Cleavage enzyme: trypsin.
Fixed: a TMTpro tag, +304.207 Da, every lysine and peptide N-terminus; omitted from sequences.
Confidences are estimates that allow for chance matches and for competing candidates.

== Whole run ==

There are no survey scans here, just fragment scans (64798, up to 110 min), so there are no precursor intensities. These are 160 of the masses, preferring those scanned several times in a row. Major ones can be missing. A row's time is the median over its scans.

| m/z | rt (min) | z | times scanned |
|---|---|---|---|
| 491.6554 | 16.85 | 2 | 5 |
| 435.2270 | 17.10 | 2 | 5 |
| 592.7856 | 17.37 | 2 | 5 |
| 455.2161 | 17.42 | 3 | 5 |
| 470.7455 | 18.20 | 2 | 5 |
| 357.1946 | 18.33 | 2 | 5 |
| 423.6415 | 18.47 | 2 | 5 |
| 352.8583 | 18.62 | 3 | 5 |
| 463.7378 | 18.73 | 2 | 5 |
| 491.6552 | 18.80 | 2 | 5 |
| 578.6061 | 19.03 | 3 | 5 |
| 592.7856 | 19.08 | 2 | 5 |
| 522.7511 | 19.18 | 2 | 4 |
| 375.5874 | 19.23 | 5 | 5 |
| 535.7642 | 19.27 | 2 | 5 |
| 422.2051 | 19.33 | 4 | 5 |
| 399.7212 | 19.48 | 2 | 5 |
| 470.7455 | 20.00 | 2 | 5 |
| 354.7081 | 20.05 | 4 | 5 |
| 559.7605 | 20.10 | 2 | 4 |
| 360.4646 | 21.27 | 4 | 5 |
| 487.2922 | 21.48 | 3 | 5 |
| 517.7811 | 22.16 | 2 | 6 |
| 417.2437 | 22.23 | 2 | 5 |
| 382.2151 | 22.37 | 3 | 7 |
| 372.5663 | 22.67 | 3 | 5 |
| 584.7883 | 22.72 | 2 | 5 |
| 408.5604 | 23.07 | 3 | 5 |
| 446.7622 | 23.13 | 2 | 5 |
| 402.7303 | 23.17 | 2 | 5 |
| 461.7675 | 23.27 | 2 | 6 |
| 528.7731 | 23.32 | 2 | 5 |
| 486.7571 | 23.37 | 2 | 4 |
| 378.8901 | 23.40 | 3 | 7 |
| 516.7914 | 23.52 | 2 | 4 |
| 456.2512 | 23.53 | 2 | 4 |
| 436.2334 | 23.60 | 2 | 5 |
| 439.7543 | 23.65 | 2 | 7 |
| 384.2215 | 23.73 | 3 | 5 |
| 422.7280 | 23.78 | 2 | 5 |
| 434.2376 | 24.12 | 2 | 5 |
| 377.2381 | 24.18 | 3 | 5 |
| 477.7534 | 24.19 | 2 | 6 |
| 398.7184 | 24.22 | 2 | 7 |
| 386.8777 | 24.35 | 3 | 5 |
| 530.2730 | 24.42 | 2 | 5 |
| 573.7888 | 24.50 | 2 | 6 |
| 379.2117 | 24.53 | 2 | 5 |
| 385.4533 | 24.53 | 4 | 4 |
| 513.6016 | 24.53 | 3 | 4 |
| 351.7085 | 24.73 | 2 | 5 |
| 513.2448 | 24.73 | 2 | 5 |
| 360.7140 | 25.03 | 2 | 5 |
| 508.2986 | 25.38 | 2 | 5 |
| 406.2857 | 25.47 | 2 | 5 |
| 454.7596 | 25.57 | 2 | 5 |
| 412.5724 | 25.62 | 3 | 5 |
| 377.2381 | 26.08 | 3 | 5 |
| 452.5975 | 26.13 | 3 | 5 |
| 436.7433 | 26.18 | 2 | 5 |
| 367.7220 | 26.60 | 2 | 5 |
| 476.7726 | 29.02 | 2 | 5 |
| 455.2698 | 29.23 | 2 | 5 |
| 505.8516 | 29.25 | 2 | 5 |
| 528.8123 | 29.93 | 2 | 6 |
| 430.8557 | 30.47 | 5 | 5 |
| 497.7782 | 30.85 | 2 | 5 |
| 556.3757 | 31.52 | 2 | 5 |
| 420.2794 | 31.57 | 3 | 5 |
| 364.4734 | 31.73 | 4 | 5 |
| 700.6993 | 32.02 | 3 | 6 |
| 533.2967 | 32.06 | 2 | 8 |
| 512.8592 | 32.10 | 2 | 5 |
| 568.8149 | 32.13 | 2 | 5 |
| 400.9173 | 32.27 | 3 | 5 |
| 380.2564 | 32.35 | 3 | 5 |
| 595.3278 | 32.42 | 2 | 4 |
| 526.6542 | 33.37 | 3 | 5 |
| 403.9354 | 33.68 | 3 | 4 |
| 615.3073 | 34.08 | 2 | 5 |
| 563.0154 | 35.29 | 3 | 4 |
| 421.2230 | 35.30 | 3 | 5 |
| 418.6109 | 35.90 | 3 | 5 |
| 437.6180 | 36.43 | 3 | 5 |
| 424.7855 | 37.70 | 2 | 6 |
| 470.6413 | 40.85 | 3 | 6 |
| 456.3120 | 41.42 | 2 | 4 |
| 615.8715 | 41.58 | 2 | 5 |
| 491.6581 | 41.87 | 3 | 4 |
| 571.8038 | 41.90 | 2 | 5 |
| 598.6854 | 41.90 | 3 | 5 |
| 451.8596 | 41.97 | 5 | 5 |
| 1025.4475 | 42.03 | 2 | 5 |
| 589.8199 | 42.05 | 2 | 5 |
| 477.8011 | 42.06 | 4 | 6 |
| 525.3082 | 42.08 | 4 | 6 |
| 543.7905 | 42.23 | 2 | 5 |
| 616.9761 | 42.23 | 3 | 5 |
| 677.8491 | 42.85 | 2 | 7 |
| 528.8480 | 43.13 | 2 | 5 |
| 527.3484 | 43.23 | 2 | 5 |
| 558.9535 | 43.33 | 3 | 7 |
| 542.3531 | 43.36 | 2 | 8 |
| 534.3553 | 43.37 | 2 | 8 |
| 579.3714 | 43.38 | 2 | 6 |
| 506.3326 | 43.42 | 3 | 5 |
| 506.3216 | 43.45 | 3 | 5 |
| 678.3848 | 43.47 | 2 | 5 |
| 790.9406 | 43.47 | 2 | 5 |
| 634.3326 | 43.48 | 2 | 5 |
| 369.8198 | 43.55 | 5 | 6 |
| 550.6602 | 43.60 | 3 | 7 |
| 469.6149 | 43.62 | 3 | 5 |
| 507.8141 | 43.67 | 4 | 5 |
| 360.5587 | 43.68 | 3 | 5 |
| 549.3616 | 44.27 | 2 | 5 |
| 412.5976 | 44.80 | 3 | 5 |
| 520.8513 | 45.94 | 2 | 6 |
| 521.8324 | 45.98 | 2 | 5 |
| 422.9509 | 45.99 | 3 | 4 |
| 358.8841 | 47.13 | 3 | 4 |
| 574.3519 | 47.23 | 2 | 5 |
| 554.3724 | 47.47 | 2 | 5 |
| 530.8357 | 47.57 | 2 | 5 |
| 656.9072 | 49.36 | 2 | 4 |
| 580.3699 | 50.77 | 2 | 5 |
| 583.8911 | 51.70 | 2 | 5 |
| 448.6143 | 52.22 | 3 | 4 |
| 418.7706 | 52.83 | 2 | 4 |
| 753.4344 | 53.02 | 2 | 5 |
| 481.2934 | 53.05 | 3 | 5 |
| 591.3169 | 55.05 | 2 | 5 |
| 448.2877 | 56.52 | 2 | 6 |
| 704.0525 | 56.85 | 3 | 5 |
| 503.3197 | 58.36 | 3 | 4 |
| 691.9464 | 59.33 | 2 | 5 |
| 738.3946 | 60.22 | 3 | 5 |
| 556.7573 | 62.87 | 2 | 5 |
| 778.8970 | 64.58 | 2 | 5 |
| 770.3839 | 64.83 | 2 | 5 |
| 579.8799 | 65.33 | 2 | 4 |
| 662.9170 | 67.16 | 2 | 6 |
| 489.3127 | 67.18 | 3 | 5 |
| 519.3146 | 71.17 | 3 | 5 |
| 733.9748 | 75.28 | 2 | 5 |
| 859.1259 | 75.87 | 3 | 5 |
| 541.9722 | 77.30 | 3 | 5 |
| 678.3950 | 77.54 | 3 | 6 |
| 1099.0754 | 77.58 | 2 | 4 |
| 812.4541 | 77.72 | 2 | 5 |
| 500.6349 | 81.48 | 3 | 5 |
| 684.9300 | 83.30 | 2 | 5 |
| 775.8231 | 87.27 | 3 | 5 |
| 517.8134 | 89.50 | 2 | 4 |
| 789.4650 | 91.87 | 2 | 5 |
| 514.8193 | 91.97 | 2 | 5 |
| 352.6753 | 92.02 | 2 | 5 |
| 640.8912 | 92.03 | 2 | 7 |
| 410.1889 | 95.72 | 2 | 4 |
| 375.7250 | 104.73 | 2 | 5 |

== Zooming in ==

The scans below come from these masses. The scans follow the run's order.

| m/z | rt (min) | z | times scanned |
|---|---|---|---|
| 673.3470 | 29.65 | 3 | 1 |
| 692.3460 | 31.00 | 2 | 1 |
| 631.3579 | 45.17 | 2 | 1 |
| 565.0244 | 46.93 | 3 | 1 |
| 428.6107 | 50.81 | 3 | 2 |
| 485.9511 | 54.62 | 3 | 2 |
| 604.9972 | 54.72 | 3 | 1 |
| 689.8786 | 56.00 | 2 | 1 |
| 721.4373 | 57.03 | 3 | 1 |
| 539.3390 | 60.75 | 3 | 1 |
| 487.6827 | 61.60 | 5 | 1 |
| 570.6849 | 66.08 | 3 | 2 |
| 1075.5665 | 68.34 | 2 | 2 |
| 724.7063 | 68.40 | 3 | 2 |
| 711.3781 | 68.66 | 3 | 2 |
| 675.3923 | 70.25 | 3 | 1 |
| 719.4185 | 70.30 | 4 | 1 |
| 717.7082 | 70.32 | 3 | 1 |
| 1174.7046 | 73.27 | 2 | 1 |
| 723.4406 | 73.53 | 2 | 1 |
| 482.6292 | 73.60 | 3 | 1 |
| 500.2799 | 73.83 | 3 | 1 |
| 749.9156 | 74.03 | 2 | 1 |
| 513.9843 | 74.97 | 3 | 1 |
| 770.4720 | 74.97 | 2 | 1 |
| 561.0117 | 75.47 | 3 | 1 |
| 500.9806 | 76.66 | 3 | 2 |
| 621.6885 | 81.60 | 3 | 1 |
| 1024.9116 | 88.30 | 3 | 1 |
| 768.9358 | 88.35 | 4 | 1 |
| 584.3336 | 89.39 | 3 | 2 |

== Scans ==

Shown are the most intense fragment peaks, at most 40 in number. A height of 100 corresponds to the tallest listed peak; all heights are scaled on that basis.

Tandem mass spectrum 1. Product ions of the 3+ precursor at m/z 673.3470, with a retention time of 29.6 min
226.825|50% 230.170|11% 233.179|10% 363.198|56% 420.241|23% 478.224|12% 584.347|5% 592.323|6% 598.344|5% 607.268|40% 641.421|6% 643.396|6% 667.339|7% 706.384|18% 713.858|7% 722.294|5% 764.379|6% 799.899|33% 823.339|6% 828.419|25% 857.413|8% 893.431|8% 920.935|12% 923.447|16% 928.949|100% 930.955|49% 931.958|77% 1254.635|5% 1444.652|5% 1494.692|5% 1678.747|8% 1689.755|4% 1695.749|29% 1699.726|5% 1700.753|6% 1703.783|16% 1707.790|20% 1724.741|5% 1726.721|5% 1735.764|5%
Peptide candidates: {"DATGNKTDEDSTR": "99%"}
Assignments: y3 363.20, b1 420.24, y4 478.22, b3 592.32, b6++ 598.34, y5 607.27, parent-H2O+++ 667.34, b8++ 706.38, y10++ 713.86, y6 722.29, y11++ 764.38, y12++ 799.90, y7 823.34, b10++ 828.42

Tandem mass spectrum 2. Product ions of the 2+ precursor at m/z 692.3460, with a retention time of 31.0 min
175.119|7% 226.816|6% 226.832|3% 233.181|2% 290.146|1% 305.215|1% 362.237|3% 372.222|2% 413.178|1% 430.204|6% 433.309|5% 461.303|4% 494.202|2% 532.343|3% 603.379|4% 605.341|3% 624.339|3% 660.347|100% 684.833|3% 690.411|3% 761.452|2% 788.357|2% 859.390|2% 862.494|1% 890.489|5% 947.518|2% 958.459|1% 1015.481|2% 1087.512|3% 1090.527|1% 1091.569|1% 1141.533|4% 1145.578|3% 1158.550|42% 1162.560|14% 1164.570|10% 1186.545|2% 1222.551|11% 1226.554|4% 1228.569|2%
Peptide candidates: {"GVAASAEGM[Oxidation]DR": "90%"}
Assignments: y1 175.12, y2 290.15, intact tag 305.22, b1 362.24, y4-CH4SO 430.20, a2 433.31, b2 461.30, y4 494.20, b3 532.34, b4 603.38, parent-CH4SO++ 660.35, b5 690.41, b6 761.45, y8-CH4SO 788.36, y9-CH4SO 859.39, a7 862.49, b7 890.49, b8 947.52, y10-CH4SO 958.46, b10-CH4SO 1145.58

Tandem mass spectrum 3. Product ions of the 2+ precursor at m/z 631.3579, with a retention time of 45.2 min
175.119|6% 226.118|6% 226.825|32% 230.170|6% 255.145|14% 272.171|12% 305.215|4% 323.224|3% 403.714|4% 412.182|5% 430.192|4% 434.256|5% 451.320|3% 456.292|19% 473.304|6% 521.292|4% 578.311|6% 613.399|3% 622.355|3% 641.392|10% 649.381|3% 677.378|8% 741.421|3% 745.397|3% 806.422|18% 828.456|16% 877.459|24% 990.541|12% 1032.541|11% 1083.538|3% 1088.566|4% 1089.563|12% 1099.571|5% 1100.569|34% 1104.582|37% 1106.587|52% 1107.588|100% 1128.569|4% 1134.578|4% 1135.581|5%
Peptide candidates: {"ESGVEAIPR": "99%"}
Assignments: y1 175.12, y2-NH3 255.15, y2 272.17, intact tag 305.22, b1 434.26, y4 456.29, b2 521.29, b3 578.31, parent-H2O++ 622.36, a4 649.38, b4 677.38, y7 741.42, b5 806.42, y8 828.46, b6 877.46, b7 990.54

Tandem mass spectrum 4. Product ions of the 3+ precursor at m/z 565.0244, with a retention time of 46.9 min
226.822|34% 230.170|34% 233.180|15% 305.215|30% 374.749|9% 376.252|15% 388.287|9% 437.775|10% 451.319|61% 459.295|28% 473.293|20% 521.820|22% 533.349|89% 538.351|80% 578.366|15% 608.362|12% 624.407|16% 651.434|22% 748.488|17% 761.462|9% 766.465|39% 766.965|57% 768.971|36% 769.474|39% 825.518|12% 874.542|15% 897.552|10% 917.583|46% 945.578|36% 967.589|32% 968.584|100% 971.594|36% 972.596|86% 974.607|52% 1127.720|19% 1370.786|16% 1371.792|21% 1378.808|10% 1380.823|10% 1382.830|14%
Peptide candidates: {"RVVTGGAPISK": "99%"}
Assignments: intact tag 305.22, y4++ 374.75, b6++ 437.78, y1 451.32, b7++ 473.29, b8++ 521.82, y2 538.35, b9++ 578.37, y10-NH3++ 608.36, y3 651.43, y4 748.49, b6 874.54, a7 917.58, b7 945.58

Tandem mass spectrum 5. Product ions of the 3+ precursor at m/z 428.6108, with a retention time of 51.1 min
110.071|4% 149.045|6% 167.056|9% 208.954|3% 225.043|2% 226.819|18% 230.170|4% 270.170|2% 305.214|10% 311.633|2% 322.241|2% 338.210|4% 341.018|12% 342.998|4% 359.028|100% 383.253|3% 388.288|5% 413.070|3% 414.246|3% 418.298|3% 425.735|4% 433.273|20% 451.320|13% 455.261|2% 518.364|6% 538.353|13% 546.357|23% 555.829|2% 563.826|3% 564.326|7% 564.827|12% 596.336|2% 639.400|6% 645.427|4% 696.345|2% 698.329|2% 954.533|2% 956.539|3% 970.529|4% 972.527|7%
Peptide candidates: {"AGLVTSK": "98%"}
Assignments: intact tag 305.21, b2 433.27, y1 451.32, a3 518.36, y2 538.35, b3 546.36, y3 639.40, b4 645.43

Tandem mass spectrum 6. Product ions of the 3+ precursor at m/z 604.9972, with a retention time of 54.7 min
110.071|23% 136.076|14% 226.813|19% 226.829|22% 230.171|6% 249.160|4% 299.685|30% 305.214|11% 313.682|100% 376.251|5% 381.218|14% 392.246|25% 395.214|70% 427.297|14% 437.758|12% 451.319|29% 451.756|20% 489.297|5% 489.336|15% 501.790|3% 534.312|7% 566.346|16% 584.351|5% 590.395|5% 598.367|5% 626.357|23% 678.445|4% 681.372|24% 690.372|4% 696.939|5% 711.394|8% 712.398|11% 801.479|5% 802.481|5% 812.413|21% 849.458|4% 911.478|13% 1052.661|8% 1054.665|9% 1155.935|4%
Peptide candidates: {"SPHYIVMN[Deamidated]DK": "99%"}
Assignments: immonium H 110.07, immonium Y 136.08, intact tag 305.21, b3++ 313.68, b1 392.25, b4++ 395.21, y1 451.32, b5++ 451.76, b2 489.30, y2 566.35, a3 598.37, b3 626.36, y3 681.37, y4 812.41, y5 911.48

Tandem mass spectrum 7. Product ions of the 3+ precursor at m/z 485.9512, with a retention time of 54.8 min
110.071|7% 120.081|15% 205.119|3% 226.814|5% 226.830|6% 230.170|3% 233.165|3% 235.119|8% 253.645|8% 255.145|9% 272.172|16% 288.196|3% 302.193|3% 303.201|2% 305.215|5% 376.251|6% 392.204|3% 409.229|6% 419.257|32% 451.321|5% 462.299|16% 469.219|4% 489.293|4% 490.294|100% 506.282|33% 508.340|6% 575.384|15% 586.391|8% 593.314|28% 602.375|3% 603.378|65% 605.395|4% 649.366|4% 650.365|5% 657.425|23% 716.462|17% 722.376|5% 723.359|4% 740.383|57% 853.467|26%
Peptide candidates: {"NAIIFSPHPR": "99%"}
Assignments: immonium H 110.07, immonium F 120.08, y3++ 205.12, internal PH 235.12, y4++ 253.65, y2-NH3 255.15, y2 272.17, intact tag 305.22, y3-NH3 392.20, y3 409.23, b1 419.26, a2 462.30, internal FSPH 469.22, b2 490.29, y4 506.28, a3 575.38, y5 593.31, b3 603.38, b4 716.46, y6-H2O 722.38, y6-NH3 723.36, y6 740.38, y7 853.47

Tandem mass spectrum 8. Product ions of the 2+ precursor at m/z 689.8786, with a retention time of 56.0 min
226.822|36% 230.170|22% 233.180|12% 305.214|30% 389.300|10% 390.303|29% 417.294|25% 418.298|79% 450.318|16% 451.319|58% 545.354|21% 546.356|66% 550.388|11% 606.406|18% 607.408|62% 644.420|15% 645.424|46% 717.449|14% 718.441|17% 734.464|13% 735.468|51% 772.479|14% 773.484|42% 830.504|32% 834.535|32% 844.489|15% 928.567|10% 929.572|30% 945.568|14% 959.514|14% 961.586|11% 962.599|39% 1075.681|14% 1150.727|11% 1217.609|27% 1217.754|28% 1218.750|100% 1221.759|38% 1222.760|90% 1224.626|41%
Peptide candidates: {"DDVSQIIER": "90%"}
Assignments: intact tag 305.21, y7 844.49, y8 959.51
Another precursor seems to contribute: IQVQGVK [z=2] - y1 451.32, b2 546.36, y2 550.39, y3 607.41, b3 645.42, y4 735.47, b4 773.48, b5 830.50, y5 834.54, b6 929.57, y6 962.60

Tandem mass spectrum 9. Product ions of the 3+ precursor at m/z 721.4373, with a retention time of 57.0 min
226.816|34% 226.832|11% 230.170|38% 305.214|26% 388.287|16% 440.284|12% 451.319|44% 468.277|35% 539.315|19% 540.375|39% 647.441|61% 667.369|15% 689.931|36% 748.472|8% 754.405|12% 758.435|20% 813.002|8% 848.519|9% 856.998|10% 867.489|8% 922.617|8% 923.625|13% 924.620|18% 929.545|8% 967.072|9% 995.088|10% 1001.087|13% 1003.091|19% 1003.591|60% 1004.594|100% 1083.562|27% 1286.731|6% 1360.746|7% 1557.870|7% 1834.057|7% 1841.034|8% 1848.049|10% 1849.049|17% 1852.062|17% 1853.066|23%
Peptide candidates: {"YAQSLTDKPVK": "99%"}
Assignments: intact tag 305.21, a1 440.28, y1 451.32, b1 468.28, b2 539.32, y4++ 540.38, y3 647.44, b3 667.37, y8++ 748.47, b4 754.41, b8++ 758.44, b5 867.49, b7 1083.56

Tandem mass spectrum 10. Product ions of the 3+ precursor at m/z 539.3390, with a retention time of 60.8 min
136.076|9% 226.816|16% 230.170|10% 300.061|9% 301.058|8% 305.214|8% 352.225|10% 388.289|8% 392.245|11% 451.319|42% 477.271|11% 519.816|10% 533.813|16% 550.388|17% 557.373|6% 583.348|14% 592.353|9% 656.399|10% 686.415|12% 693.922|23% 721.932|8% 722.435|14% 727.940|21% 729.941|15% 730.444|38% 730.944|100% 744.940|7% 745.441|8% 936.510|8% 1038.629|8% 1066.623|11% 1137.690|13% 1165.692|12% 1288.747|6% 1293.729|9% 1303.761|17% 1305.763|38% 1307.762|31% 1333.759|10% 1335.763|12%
Peptide candidates: {"RLEYSLVK": "98%"}
Assignments: immonium Y 136.08, intact tag 305.21, b3++ 352.23, y1 451.32, b5++ 477.27, b6++ 533.81, y2 550.39, b2-NH3 557.37, b7++ 583.35, b3-NH3 686.42, b5-NH3 936.51, a6 1038.63, b6 1066.62, y7-H2O 1137.69, b7 1165.69

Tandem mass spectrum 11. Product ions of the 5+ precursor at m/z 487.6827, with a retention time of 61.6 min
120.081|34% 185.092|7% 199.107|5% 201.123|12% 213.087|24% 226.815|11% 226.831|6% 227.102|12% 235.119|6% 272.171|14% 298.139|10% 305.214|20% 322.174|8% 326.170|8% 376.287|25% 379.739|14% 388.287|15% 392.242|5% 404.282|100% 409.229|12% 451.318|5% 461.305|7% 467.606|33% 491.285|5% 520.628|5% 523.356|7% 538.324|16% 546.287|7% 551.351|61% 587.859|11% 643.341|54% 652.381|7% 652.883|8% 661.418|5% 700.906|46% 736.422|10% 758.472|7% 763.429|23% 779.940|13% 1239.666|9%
Peptide candidates: {"VFPDLSAPEVKPHHPR": "99%"}
Assignments: immonium F 120.08, internal PD-CO 185.09, internal PE-CO 199.11, internal LS 201.12, internal PD 213.09, internal PE 227.10, internal PH 235.12, y2 272.17, internal APE 298.14, intact tag 305.21, y5++ 322.17, internal PDL 326.17, a1 376.29, y7+++ 392.24, b1 404.28, y3 409.23, y9+++ 467.61, y10+++ 491.29, a2 523.36, y6++ 538.32, y4 546.29, b2 551.35, y7++ 587.86, y5 643.34, y8++ 652.38, y8++ iso1 652.88, internal EVK 661.42, y9++ 700.91, y10++ 736.42, internal PEVK 758.47, b4 763.43, y11++ 779.94

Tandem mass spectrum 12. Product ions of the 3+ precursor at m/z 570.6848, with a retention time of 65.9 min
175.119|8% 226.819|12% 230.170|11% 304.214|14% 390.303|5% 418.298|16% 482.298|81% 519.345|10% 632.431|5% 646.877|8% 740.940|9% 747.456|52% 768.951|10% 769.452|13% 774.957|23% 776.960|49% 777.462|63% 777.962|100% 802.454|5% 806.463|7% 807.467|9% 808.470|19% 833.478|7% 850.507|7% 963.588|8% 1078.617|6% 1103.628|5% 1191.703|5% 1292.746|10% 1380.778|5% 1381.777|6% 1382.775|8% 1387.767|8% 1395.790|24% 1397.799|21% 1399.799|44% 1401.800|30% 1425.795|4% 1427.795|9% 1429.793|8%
Peptide candidates: {"LTLDLGGEKR": "99%"}
Assignments: y1 175.12, y2++ 304.21, a1 390.30, b1 418.30, y6++ 482.30, b2 519.35, b3 632.43, y9++ 646.88, b4 747.46, y5-NH3 833.48, y5 850.51, y6 963.59, y7 1078.62, b8 1103.63, y8 1191.70, y9 1292.75

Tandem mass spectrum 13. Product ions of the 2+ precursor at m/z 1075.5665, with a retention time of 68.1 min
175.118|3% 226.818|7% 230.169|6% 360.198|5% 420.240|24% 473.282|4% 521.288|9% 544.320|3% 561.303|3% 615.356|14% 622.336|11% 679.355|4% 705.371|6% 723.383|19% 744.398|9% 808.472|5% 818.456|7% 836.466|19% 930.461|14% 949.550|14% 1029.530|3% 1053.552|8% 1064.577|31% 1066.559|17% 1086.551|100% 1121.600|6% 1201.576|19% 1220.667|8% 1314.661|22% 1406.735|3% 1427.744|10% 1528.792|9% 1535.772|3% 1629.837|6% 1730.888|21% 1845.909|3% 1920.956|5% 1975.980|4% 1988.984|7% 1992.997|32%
Peptide candidates: {"DTTTIIDGVGEEAAIQGR": "99%"}
Assignments: y1 175.12, y3 360.20, b1 420.24, y4 473.28, b2 521.29, y5 544.32, y6 615.36, b3 622.34, b4-H2O 705.37, b4 723.38, y7 744.40, a5 808.47, b5-H2O 818.46, b5 836.47, y9 930.46, b6 949.55, y10 1029.53, b7 1064.58, parent-H2O++ 1066.56, y11 1086.55, b8 1121.60, y12 1201.58, b9 1220.67, y13 1314.66, b11 1406.74, y14 1427.74, y15 1528.79, b12 1535.77, y16 1629.84, y17 1730.89

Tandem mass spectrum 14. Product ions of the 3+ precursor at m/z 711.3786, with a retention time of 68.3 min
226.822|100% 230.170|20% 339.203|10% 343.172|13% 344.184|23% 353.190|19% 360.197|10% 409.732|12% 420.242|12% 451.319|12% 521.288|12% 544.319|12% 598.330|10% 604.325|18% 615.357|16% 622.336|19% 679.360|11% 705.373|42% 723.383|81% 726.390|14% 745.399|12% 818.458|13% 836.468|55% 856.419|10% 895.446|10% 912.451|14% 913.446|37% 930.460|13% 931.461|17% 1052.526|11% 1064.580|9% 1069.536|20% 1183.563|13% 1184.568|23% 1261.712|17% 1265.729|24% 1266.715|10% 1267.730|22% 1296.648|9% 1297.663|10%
Compared with scan 13, this peptide measures about 18.00 Da lighter. The peaks in common include scan 13's b2, b3, b4, b5, b7, y3, y5 and y6. Shifted by that mass: scan 13's y7 to 726.39, y9 to 912.45, y12 to 1183.56, y13 to 1296.65.
Peptide candidates: {"DTTTIIDGVGEE[Dehydrated]AAIQGR": "55%", "DTTTIID[Dehydrated]GVGEEAAIQGR": "15%", "DTTTIIDGVGE[Dehydrated]EAAIQGR": "10%"}
Localization is not certain.
Assignments for the first candidate: y3-NH3 343.17, y3 360.20, b1 420.24, b2 521.29, y5 544.32, y6-NH3 598.33, b3-H2O 604.33, y6 615.36, b3 622.34, y14++ 705.37, b4 723.38, y7 726.39, b5-H2O 818.46, b5 836.47, y9 912.45, b7 1064.58, y12 1183.56, y13 1296.65

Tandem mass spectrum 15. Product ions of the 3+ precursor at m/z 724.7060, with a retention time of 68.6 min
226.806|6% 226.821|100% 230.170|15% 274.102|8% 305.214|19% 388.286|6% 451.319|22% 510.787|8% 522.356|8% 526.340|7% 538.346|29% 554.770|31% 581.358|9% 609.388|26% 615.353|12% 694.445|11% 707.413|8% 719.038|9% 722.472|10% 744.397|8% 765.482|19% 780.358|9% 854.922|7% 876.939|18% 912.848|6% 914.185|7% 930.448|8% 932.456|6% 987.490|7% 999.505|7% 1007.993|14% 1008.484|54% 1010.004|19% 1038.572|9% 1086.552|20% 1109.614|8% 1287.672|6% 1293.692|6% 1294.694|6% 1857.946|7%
Peptide candidates: {"DTTTIIDGVGEEAAIQGR plus a sodium ion in place of a proton (+21.982 Da), site not determined": "40%"}
Assignments: intact tag 305.21, y6 615.35, parent-NH3+++ 719.04, y7 744.40, y17++ 876.94, y9 930.45, b7 1086.55

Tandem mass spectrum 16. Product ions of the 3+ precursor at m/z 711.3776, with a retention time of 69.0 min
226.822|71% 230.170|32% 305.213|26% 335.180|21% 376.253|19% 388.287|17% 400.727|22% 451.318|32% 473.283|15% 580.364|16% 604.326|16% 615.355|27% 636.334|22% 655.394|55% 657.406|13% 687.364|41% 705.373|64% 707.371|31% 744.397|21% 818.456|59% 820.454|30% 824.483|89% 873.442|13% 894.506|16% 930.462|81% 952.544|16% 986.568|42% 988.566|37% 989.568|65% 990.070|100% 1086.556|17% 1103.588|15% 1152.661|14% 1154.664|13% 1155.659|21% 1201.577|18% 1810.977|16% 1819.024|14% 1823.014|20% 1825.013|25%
Peptide candidates: {"D[Dehydrated]TTTIIDGVGEEAAIQGR": "25%", "DTTT[Dehydrated]IIDGVGEEAAIQGR": "25%", "DT[Dehydrated]TTIIDGVGEEAAIQGR": "20%", "DTT[Dehydrated]TIIDGVGEEAAIQGR": "20%"}
Localization is not certain.
Assignments for the first candidate: intact tag 305.21, y4 473.28, b3 604.33, y6 615.36, b4-H2O 687.36, b4 705.37, y7 744.40, b5 818.46, y8 873.44, y9 930.46, y11 1086.56, b8 1103.59, y12 1201.58

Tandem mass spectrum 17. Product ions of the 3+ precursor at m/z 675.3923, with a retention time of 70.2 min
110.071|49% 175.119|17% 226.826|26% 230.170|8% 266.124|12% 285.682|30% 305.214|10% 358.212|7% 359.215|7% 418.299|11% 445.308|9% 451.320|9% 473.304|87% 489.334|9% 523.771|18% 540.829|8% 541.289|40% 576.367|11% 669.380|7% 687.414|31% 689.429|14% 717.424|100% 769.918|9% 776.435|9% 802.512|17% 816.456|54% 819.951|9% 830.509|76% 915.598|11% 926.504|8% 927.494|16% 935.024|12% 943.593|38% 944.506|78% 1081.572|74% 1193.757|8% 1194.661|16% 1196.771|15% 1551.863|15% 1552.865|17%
Peptide candidates: {"PAPFLIHQESNVIVR": "99%"}
Assignments: immonium H 110.07, y1 175.12, internal HQ 266.12, intact tag 305.21, internal PFL 358.21, a2 445.31, b2 473.30, b7++ 540.83, y9++ 541.29, b9++ 669.38, y6 687.41, a4 689.43, b4 717.42, b11++ 769.92, y13++ 776.44, a5 802.51, y7 816.46, b5 830.51, a6 915.60, y8-H2O 926.50, y8-NH3 927.49, b6 943.59, y8 944.51, y9 1081.57, y10 1194.66, y13 1551.86, y13 iso1 1552.87

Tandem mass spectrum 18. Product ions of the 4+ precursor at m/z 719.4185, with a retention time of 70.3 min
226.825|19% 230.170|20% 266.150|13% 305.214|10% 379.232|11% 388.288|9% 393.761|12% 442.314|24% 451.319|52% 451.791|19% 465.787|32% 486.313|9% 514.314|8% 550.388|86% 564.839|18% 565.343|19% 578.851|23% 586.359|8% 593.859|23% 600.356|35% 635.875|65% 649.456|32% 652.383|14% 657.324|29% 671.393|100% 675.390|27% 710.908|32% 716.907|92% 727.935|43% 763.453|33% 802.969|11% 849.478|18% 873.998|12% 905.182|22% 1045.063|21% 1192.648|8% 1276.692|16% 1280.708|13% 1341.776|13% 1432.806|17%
Peptide candidates: {"RIINEPTAAALAYGMDKK": "90%"}
Assignments: intact tag 305.21, y2++ 442.31, y1 451.32, b5++ 465.79, b6++ 514.31, b7++ 564.84, y4++ 565.34, y5++ 593.86, b8++ 600.36, b9++ 635.88, b10++ 671.39, y6++ 675.39, y7++ 710.91, b11++ 727.94, b12++ 763.45, y9++ 802.97, y11++ 874.00, b10 1341.78

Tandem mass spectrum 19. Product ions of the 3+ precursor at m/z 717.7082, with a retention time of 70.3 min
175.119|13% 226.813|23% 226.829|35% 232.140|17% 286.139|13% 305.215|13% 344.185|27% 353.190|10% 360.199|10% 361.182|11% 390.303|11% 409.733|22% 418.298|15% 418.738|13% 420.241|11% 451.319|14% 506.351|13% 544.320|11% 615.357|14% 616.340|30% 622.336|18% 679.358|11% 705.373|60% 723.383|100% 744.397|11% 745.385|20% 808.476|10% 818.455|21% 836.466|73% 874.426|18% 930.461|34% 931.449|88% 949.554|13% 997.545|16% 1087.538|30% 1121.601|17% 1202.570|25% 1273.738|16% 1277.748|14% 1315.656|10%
Peptide candidates: {"DTTTIIDGVGEEAAIQ[Deamidated]GR": "40%"}
Assignments: y1 175.12, y2 232.14, internal IDG 286.14, intact tag 305.22, y3 361.18, b1 420.24, y6 616.34, b3 622.34, b4-H2O 705.37, b4 723.38, y7 745.39, a5 808.48, b5-H2O 818.46, b5 836.47, y8 874.43, y9 931.45, b6 949.55, y11 1087.54, b8 1121.60, y12 1202.57, y13 1315.66

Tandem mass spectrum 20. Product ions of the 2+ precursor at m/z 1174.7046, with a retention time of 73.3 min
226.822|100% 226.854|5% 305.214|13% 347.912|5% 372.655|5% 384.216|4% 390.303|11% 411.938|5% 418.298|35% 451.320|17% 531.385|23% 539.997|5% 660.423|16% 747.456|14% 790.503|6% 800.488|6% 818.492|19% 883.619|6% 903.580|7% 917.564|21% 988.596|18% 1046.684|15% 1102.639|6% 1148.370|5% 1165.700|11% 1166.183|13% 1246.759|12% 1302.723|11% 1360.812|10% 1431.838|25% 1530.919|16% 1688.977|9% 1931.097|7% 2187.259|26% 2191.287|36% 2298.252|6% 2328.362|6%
Peptide candidates: {"LIESAVANAEYKK": "99%"}
Assignments: intact tag 305.21, a1 390.30, b1 418.30, y1 451.32, b2 531.39, b3 660.42, b4 747.46, a5 790.50, b5-H2O 800.49, b5 818.49, y2 883.62, b6 917.56, b7 988.60, y3 1046.68, b8 1102.64, parent-H2O++ 1165.70, parent-NH3++ 1166.18, y5 1246.76, b10 1302.72, y6 1360.81, y7 1431.84, y8 1530.92, y10 1688.98, y12 1931.10

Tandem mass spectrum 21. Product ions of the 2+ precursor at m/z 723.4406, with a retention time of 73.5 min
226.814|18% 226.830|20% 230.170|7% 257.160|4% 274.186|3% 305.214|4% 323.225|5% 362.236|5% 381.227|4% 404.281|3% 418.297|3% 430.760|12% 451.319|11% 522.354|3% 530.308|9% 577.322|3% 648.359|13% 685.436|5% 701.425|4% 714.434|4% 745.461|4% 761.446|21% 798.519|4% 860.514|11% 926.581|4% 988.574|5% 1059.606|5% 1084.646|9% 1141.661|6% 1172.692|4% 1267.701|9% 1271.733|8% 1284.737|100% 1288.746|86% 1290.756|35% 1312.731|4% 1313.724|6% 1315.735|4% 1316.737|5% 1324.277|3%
Peptide candidates: {"GGTGALVQALVR": "99%"}
Assignments: y2-NH3 257.16, y2 274.19, intact tag 305.21, b1 362.24, b4 577.32, b5 648.36, y6 685.44, parent-H2O++ 714.43, b6 761.45, y7 798.52, b7 860.51, y9 926.58, b8 988.57, b9 1059.61, y11 1084.65, b10 1172.69

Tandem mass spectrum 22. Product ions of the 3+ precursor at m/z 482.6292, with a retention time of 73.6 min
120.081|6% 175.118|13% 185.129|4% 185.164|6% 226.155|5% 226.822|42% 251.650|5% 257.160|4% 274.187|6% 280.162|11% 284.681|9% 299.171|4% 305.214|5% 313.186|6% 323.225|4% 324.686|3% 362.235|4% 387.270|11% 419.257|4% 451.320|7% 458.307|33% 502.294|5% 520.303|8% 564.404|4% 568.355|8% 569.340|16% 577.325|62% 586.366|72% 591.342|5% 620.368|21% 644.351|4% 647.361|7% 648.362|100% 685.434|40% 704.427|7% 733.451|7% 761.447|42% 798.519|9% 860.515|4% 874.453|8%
Same neutral mass as scan 21, at another charge and at about the same time. Recurring here: scan 21's b1, b4, b5, b6, b7, y2, y6 and y7.
Peptide candidates: {"GGTGALVQALVR": "99%"}
Assignments: y1 175.12, internal AL 185.13, y2-NH3 257.16, y2 274.19, internal VQA 299.17, intact tag 305.21, internal QAL 313.19, b1 362.24, y3 387.27, b2 419.26, y4 458.31, b3-H2O 502.29, b3 520.30, y5-NH3 569.34, b4 577.33, y5 586.37, a5 620.37, b5 648.36, y6 685.43, a6 733.45, b6 761.45, y7 798.52, b7 860.52

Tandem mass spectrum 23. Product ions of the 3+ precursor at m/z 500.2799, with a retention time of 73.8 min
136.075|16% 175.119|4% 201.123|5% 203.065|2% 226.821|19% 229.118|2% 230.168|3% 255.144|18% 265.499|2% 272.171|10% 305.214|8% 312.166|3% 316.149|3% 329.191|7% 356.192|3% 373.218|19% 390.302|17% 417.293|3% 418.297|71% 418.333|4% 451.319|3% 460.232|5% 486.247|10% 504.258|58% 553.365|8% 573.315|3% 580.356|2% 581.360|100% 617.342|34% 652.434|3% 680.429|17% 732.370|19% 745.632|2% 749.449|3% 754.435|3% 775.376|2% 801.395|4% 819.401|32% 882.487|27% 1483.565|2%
Peptide candidates: {"IYVSDIMTPR": "99%"}
Assignments: immonium Y 136.08, y1 175.12, internal DI-CO 201.12, internal SD 203.07, internal DI 229.12, y2-NH3 255.14, y2 272.17, intact tag 305.21, internal SDI 316.15, y3-NH3 356.19, y3 373.22, a1 390.30, b1 418.30, y4-H2O 486.25, y4 504.26, a2 553.37, b2 581.36, y5 617.34, a3 652.43, b3 680.43, y6 732.37, b4-H2O 749.45, y7-H2O 801.40, y7 819.40, b5 882.49

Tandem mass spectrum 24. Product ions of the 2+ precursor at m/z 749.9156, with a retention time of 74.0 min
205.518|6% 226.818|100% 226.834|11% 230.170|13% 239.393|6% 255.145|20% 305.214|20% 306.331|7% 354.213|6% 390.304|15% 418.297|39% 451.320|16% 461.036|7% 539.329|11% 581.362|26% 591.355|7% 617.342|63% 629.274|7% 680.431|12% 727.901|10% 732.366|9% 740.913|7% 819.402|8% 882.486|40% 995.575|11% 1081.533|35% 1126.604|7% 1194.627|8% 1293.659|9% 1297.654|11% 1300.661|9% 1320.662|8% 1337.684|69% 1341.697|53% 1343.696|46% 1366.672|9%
The same neutral mass as scan 23, at another charge and at about the same time. Shared peaks include scan 23's b1, b2, b3, b5, y5, y6 and y7.
Peptide candidates: {"IYVSDIMTPR": "99%"}
Assignments: y2-NH3 255.15, intact tag 305.21, a1 390.30, b1 418.30, b2 581.36, y5 617.34, b3 680.43, y6 732.37, parent-H2O++ 740.91, y7 819.40, b5 882.49, b6 995.58, y9 1081.53, b7 1126.60

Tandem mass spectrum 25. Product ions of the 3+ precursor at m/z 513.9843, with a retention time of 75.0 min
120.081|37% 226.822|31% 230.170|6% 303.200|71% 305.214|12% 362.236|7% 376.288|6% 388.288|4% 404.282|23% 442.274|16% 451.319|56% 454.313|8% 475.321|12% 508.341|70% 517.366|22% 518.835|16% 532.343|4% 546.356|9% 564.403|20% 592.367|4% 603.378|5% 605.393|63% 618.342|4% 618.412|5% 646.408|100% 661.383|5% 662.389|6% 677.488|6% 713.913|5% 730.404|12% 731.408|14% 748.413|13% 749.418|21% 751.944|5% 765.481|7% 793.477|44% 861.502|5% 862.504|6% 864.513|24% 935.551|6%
Peptide candidates: {"VLEFAAPGK": "99%"}
Assignments: immonium F 120.08, y3++ 303.20, intact tag 305.21, a1 376.29, b1 404.28, y1 451.32, y2 508.34, b2 517.37, y3 605.39, a3 618.41, b3 646.41, a4 765.48, b4 793.48, b5 864.51, b6 935.55

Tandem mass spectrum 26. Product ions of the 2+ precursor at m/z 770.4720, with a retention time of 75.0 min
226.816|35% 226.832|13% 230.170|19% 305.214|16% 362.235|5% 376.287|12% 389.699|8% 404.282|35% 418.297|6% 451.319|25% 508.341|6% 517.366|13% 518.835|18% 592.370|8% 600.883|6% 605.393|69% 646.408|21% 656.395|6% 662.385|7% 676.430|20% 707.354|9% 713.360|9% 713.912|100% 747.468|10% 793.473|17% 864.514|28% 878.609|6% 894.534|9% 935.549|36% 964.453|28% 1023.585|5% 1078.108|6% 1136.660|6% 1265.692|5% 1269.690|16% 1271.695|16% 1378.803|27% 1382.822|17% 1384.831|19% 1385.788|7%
The same neutral mass as scan 25, at another charge and at about the same time. Recurring here: scan 25's b2, b3, b4, b5, b6, y1, y2 and y3.
Peptide candidates: {"VLEFAAPGK": "99%"}
Assignments: intact tag 305.21, a1 376.29, b1 404.28, y1 451.32, y2 508.34, b2 517.37, y3 605.39, b3 646.41, y4 676.43, y5 747.47, b4 793.47, b5 864.51, y6 894.53, b6 935.55, y7 1023.59, y8 1136.66

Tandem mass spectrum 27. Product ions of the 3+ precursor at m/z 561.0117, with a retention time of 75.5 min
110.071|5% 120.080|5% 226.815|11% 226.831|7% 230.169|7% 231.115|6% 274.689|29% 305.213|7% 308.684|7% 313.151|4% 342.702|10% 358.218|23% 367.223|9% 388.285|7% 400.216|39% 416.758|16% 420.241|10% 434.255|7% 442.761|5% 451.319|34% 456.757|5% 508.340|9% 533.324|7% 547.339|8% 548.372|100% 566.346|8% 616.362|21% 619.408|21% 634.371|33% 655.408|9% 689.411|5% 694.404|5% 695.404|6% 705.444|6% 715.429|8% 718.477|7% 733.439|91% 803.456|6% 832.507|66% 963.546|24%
Peptide candidates: {"DITVVMVAPK": "99%"}
Assignments: internal VM 231.12, y2++ 274.69, intact tag 305.21, b1 420.24, y1 451.32, b2 533.32, y2 548.37, y8-NH3++ 566.35, b3-H2O 616.36, y3 619.41, b3 634.37, a4 705.44, b4-H2O 715.43, y4 718.48, b4 733.44, b5 832.51, b6 963.55

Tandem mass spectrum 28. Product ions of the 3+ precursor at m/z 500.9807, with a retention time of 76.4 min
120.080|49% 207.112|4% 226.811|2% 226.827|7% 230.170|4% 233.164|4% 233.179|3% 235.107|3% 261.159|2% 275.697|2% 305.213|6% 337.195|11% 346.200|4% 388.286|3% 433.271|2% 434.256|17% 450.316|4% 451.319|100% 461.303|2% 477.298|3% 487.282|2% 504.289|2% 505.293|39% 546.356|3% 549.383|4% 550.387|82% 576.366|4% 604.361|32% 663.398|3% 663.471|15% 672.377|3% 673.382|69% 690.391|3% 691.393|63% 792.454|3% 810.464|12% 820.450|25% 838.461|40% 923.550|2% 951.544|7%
Peptide candidates: {"EAVSFLVK": "99%"}
Assignments: immonium F 120.08, internal SF-CO 207.11, internal FL-CO 233.16, internal SF 235.11, internal FL 261.16, y2++ 275.70, intact tag 305.21, b1 434.26, y1 451.32, a2 477.30, b2-H2O 487.28, b2 505.29, y2 550.39, a3 576.37, b3 604.36, a4 663.40, y3 663.47, b4-H2O 673.38, b4 691.39, a5 810.46, b5-H2O 820.45, b5 838.46, a6 923.55, b6 951.54

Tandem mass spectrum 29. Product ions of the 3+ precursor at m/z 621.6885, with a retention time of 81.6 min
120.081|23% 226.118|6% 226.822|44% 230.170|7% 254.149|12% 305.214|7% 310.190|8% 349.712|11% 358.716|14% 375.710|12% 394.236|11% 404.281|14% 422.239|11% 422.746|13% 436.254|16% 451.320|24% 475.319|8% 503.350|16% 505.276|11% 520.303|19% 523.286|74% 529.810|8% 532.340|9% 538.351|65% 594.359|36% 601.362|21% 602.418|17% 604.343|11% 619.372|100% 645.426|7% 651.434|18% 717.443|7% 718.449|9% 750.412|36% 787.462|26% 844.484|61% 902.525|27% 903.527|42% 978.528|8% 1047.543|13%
Peptide candidates: {"SQVMLDSFISK": "99%"}
Assignments: immonium F 120.08, intact tag 305.21, y1 451.32, b2 520.30, y2 538.35, b3-H2O 601.36, b3 619.37, y3 651.43, b4 750.41, b6 978.53, b7-H2O 1047.54

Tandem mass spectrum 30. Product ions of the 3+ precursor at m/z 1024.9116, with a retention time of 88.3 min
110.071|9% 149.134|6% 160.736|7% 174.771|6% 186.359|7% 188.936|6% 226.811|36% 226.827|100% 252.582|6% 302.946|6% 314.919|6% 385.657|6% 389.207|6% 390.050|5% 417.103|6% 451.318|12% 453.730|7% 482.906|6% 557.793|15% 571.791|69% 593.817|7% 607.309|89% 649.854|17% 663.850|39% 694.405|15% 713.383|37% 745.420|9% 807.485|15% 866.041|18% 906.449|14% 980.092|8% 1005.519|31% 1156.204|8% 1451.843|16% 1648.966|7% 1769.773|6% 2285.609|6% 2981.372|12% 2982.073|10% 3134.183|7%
Peptide candidates: {"ENTQEVHAIVPVPIASYLLNEK": "90%"}
Assignments: immonium H 110.07, y1 451.32, b7++ 571.79, b8++ 607.31, b9++ 663.85, y3 694.41, b10++ 713.38, y4 807.49, b5 906.45, b6 1005.52, y10 1451.84

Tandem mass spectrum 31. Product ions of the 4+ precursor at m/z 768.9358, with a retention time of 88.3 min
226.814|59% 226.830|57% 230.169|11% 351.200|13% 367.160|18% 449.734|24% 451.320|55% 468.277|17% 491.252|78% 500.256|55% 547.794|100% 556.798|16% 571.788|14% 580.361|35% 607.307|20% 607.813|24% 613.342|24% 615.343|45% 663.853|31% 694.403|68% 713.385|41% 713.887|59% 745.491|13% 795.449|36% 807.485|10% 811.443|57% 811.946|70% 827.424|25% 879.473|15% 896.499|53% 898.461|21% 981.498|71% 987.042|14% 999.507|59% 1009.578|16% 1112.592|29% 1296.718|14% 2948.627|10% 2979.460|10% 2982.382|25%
Same neutral mass as scan 30, in a different charge state and at about the same time. The peaks in common include that scan's b7++, b8++, b9++, b10++, y1, y3 and y4.
Peptide candidates: {"ENTQEVHAIVPVPIASYLLNEK": "90%"}
Assignments: y1 451.32, b7++ 571.79, y2 580.36, b8++ 607.31, b8++ iso1 607.81, b9++ 663.85, y3 694.40, b10++ 713.39, b10++ iso1 713.89, y4 807.49, b12++ 811.44, b12++ iso1 811.95, b16-NH3++ 987.04

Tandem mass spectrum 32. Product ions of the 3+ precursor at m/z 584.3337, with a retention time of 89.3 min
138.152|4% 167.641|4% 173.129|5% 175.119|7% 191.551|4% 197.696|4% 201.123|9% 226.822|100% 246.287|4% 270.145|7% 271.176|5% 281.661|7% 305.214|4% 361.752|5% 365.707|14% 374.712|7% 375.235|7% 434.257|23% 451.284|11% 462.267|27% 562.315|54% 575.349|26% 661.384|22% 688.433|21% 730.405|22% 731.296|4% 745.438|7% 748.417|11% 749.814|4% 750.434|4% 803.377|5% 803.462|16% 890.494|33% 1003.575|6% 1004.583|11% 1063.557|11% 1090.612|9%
Peptide candidates: {"EQVSLSDLLSSLR": "99%"}
Assignments: internal SL-CO 173.13, y1 175.12, internal SL 201.12, y2-NH3 271.18, intact tag 305.21, y3 375.24, b1 434.26, y4 462.27, b2 562.32, y5 575.35, b3 661.38, y6 688.43, b4-H2O 730.41, b4 748.42, y7 803.46, y8 890.49, y9 1003.58, b7 1063.56, y10 1090.61

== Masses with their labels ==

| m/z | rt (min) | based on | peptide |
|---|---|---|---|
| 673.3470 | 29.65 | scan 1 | DATGNKTDEDSTR |
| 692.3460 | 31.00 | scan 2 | GVAASAEGM[Oxidation]DR |
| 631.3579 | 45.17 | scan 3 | ESGVEAIPR |
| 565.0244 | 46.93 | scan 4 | RVVTGGAPISK |
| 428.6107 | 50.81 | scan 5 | AGLVTSK |
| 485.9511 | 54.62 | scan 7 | NAIIFSPHPR |
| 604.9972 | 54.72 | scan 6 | SPHYIVMN[Deamidated]DK |
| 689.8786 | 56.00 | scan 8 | DDVSQIIER |
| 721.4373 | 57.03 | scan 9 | YAQSLTDKPVK |
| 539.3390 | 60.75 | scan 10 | RLEYSLVK |
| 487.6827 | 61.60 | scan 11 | VFPDLSAPEVKPHHPR |
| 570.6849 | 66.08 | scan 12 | LTLDLGGEKR |
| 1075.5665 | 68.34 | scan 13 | DTTTIIDGVGEEAAIQGR |
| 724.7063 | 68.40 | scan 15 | DTTTIIDGVGEEAAIQGR plus a sodium ion in place of a proton (+21.982 Da), site not determined (only a guess) |
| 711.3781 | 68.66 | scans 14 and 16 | DTTTIIDGVGEE[Dehydrated]AAIQGR (uncertain) |
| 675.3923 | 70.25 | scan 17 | PAPFLIHQESNVIVR |
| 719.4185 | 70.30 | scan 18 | RIINEPTAAALAYGMDKK |
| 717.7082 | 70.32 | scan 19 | DTTTIIDGVGEEAAIQ[Deamidated]GR (only a guess) |
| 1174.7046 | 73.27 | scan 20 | LIESAVANAEYKK |
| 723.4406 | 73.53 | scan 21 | GGTGALVQALVR |
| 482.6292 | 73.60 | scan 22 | GGTGALVQALVR |
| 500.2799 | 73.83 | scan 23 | IYVSDIMTPR |
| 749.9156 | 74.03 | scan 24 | IYVSDIMTPR |
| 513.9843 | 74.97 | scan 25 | VLEFAAPGK |
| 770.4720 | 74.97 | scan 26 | VLEFAAPGK |
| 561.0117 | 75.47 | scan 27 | DITVVMVAPK |
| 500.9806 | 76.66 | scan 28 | EAVSFLVK |
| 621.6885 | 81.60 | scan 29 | SQVMLDSFISK |
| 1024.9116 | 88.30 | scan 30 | ENTQEVHAIVPVPIASYLLNEK |
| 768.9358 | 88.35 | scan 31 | ENTQEVHAIVPVPIASYLLNEK |
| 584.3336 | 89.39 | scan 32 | EQVSLSDLLSSLR |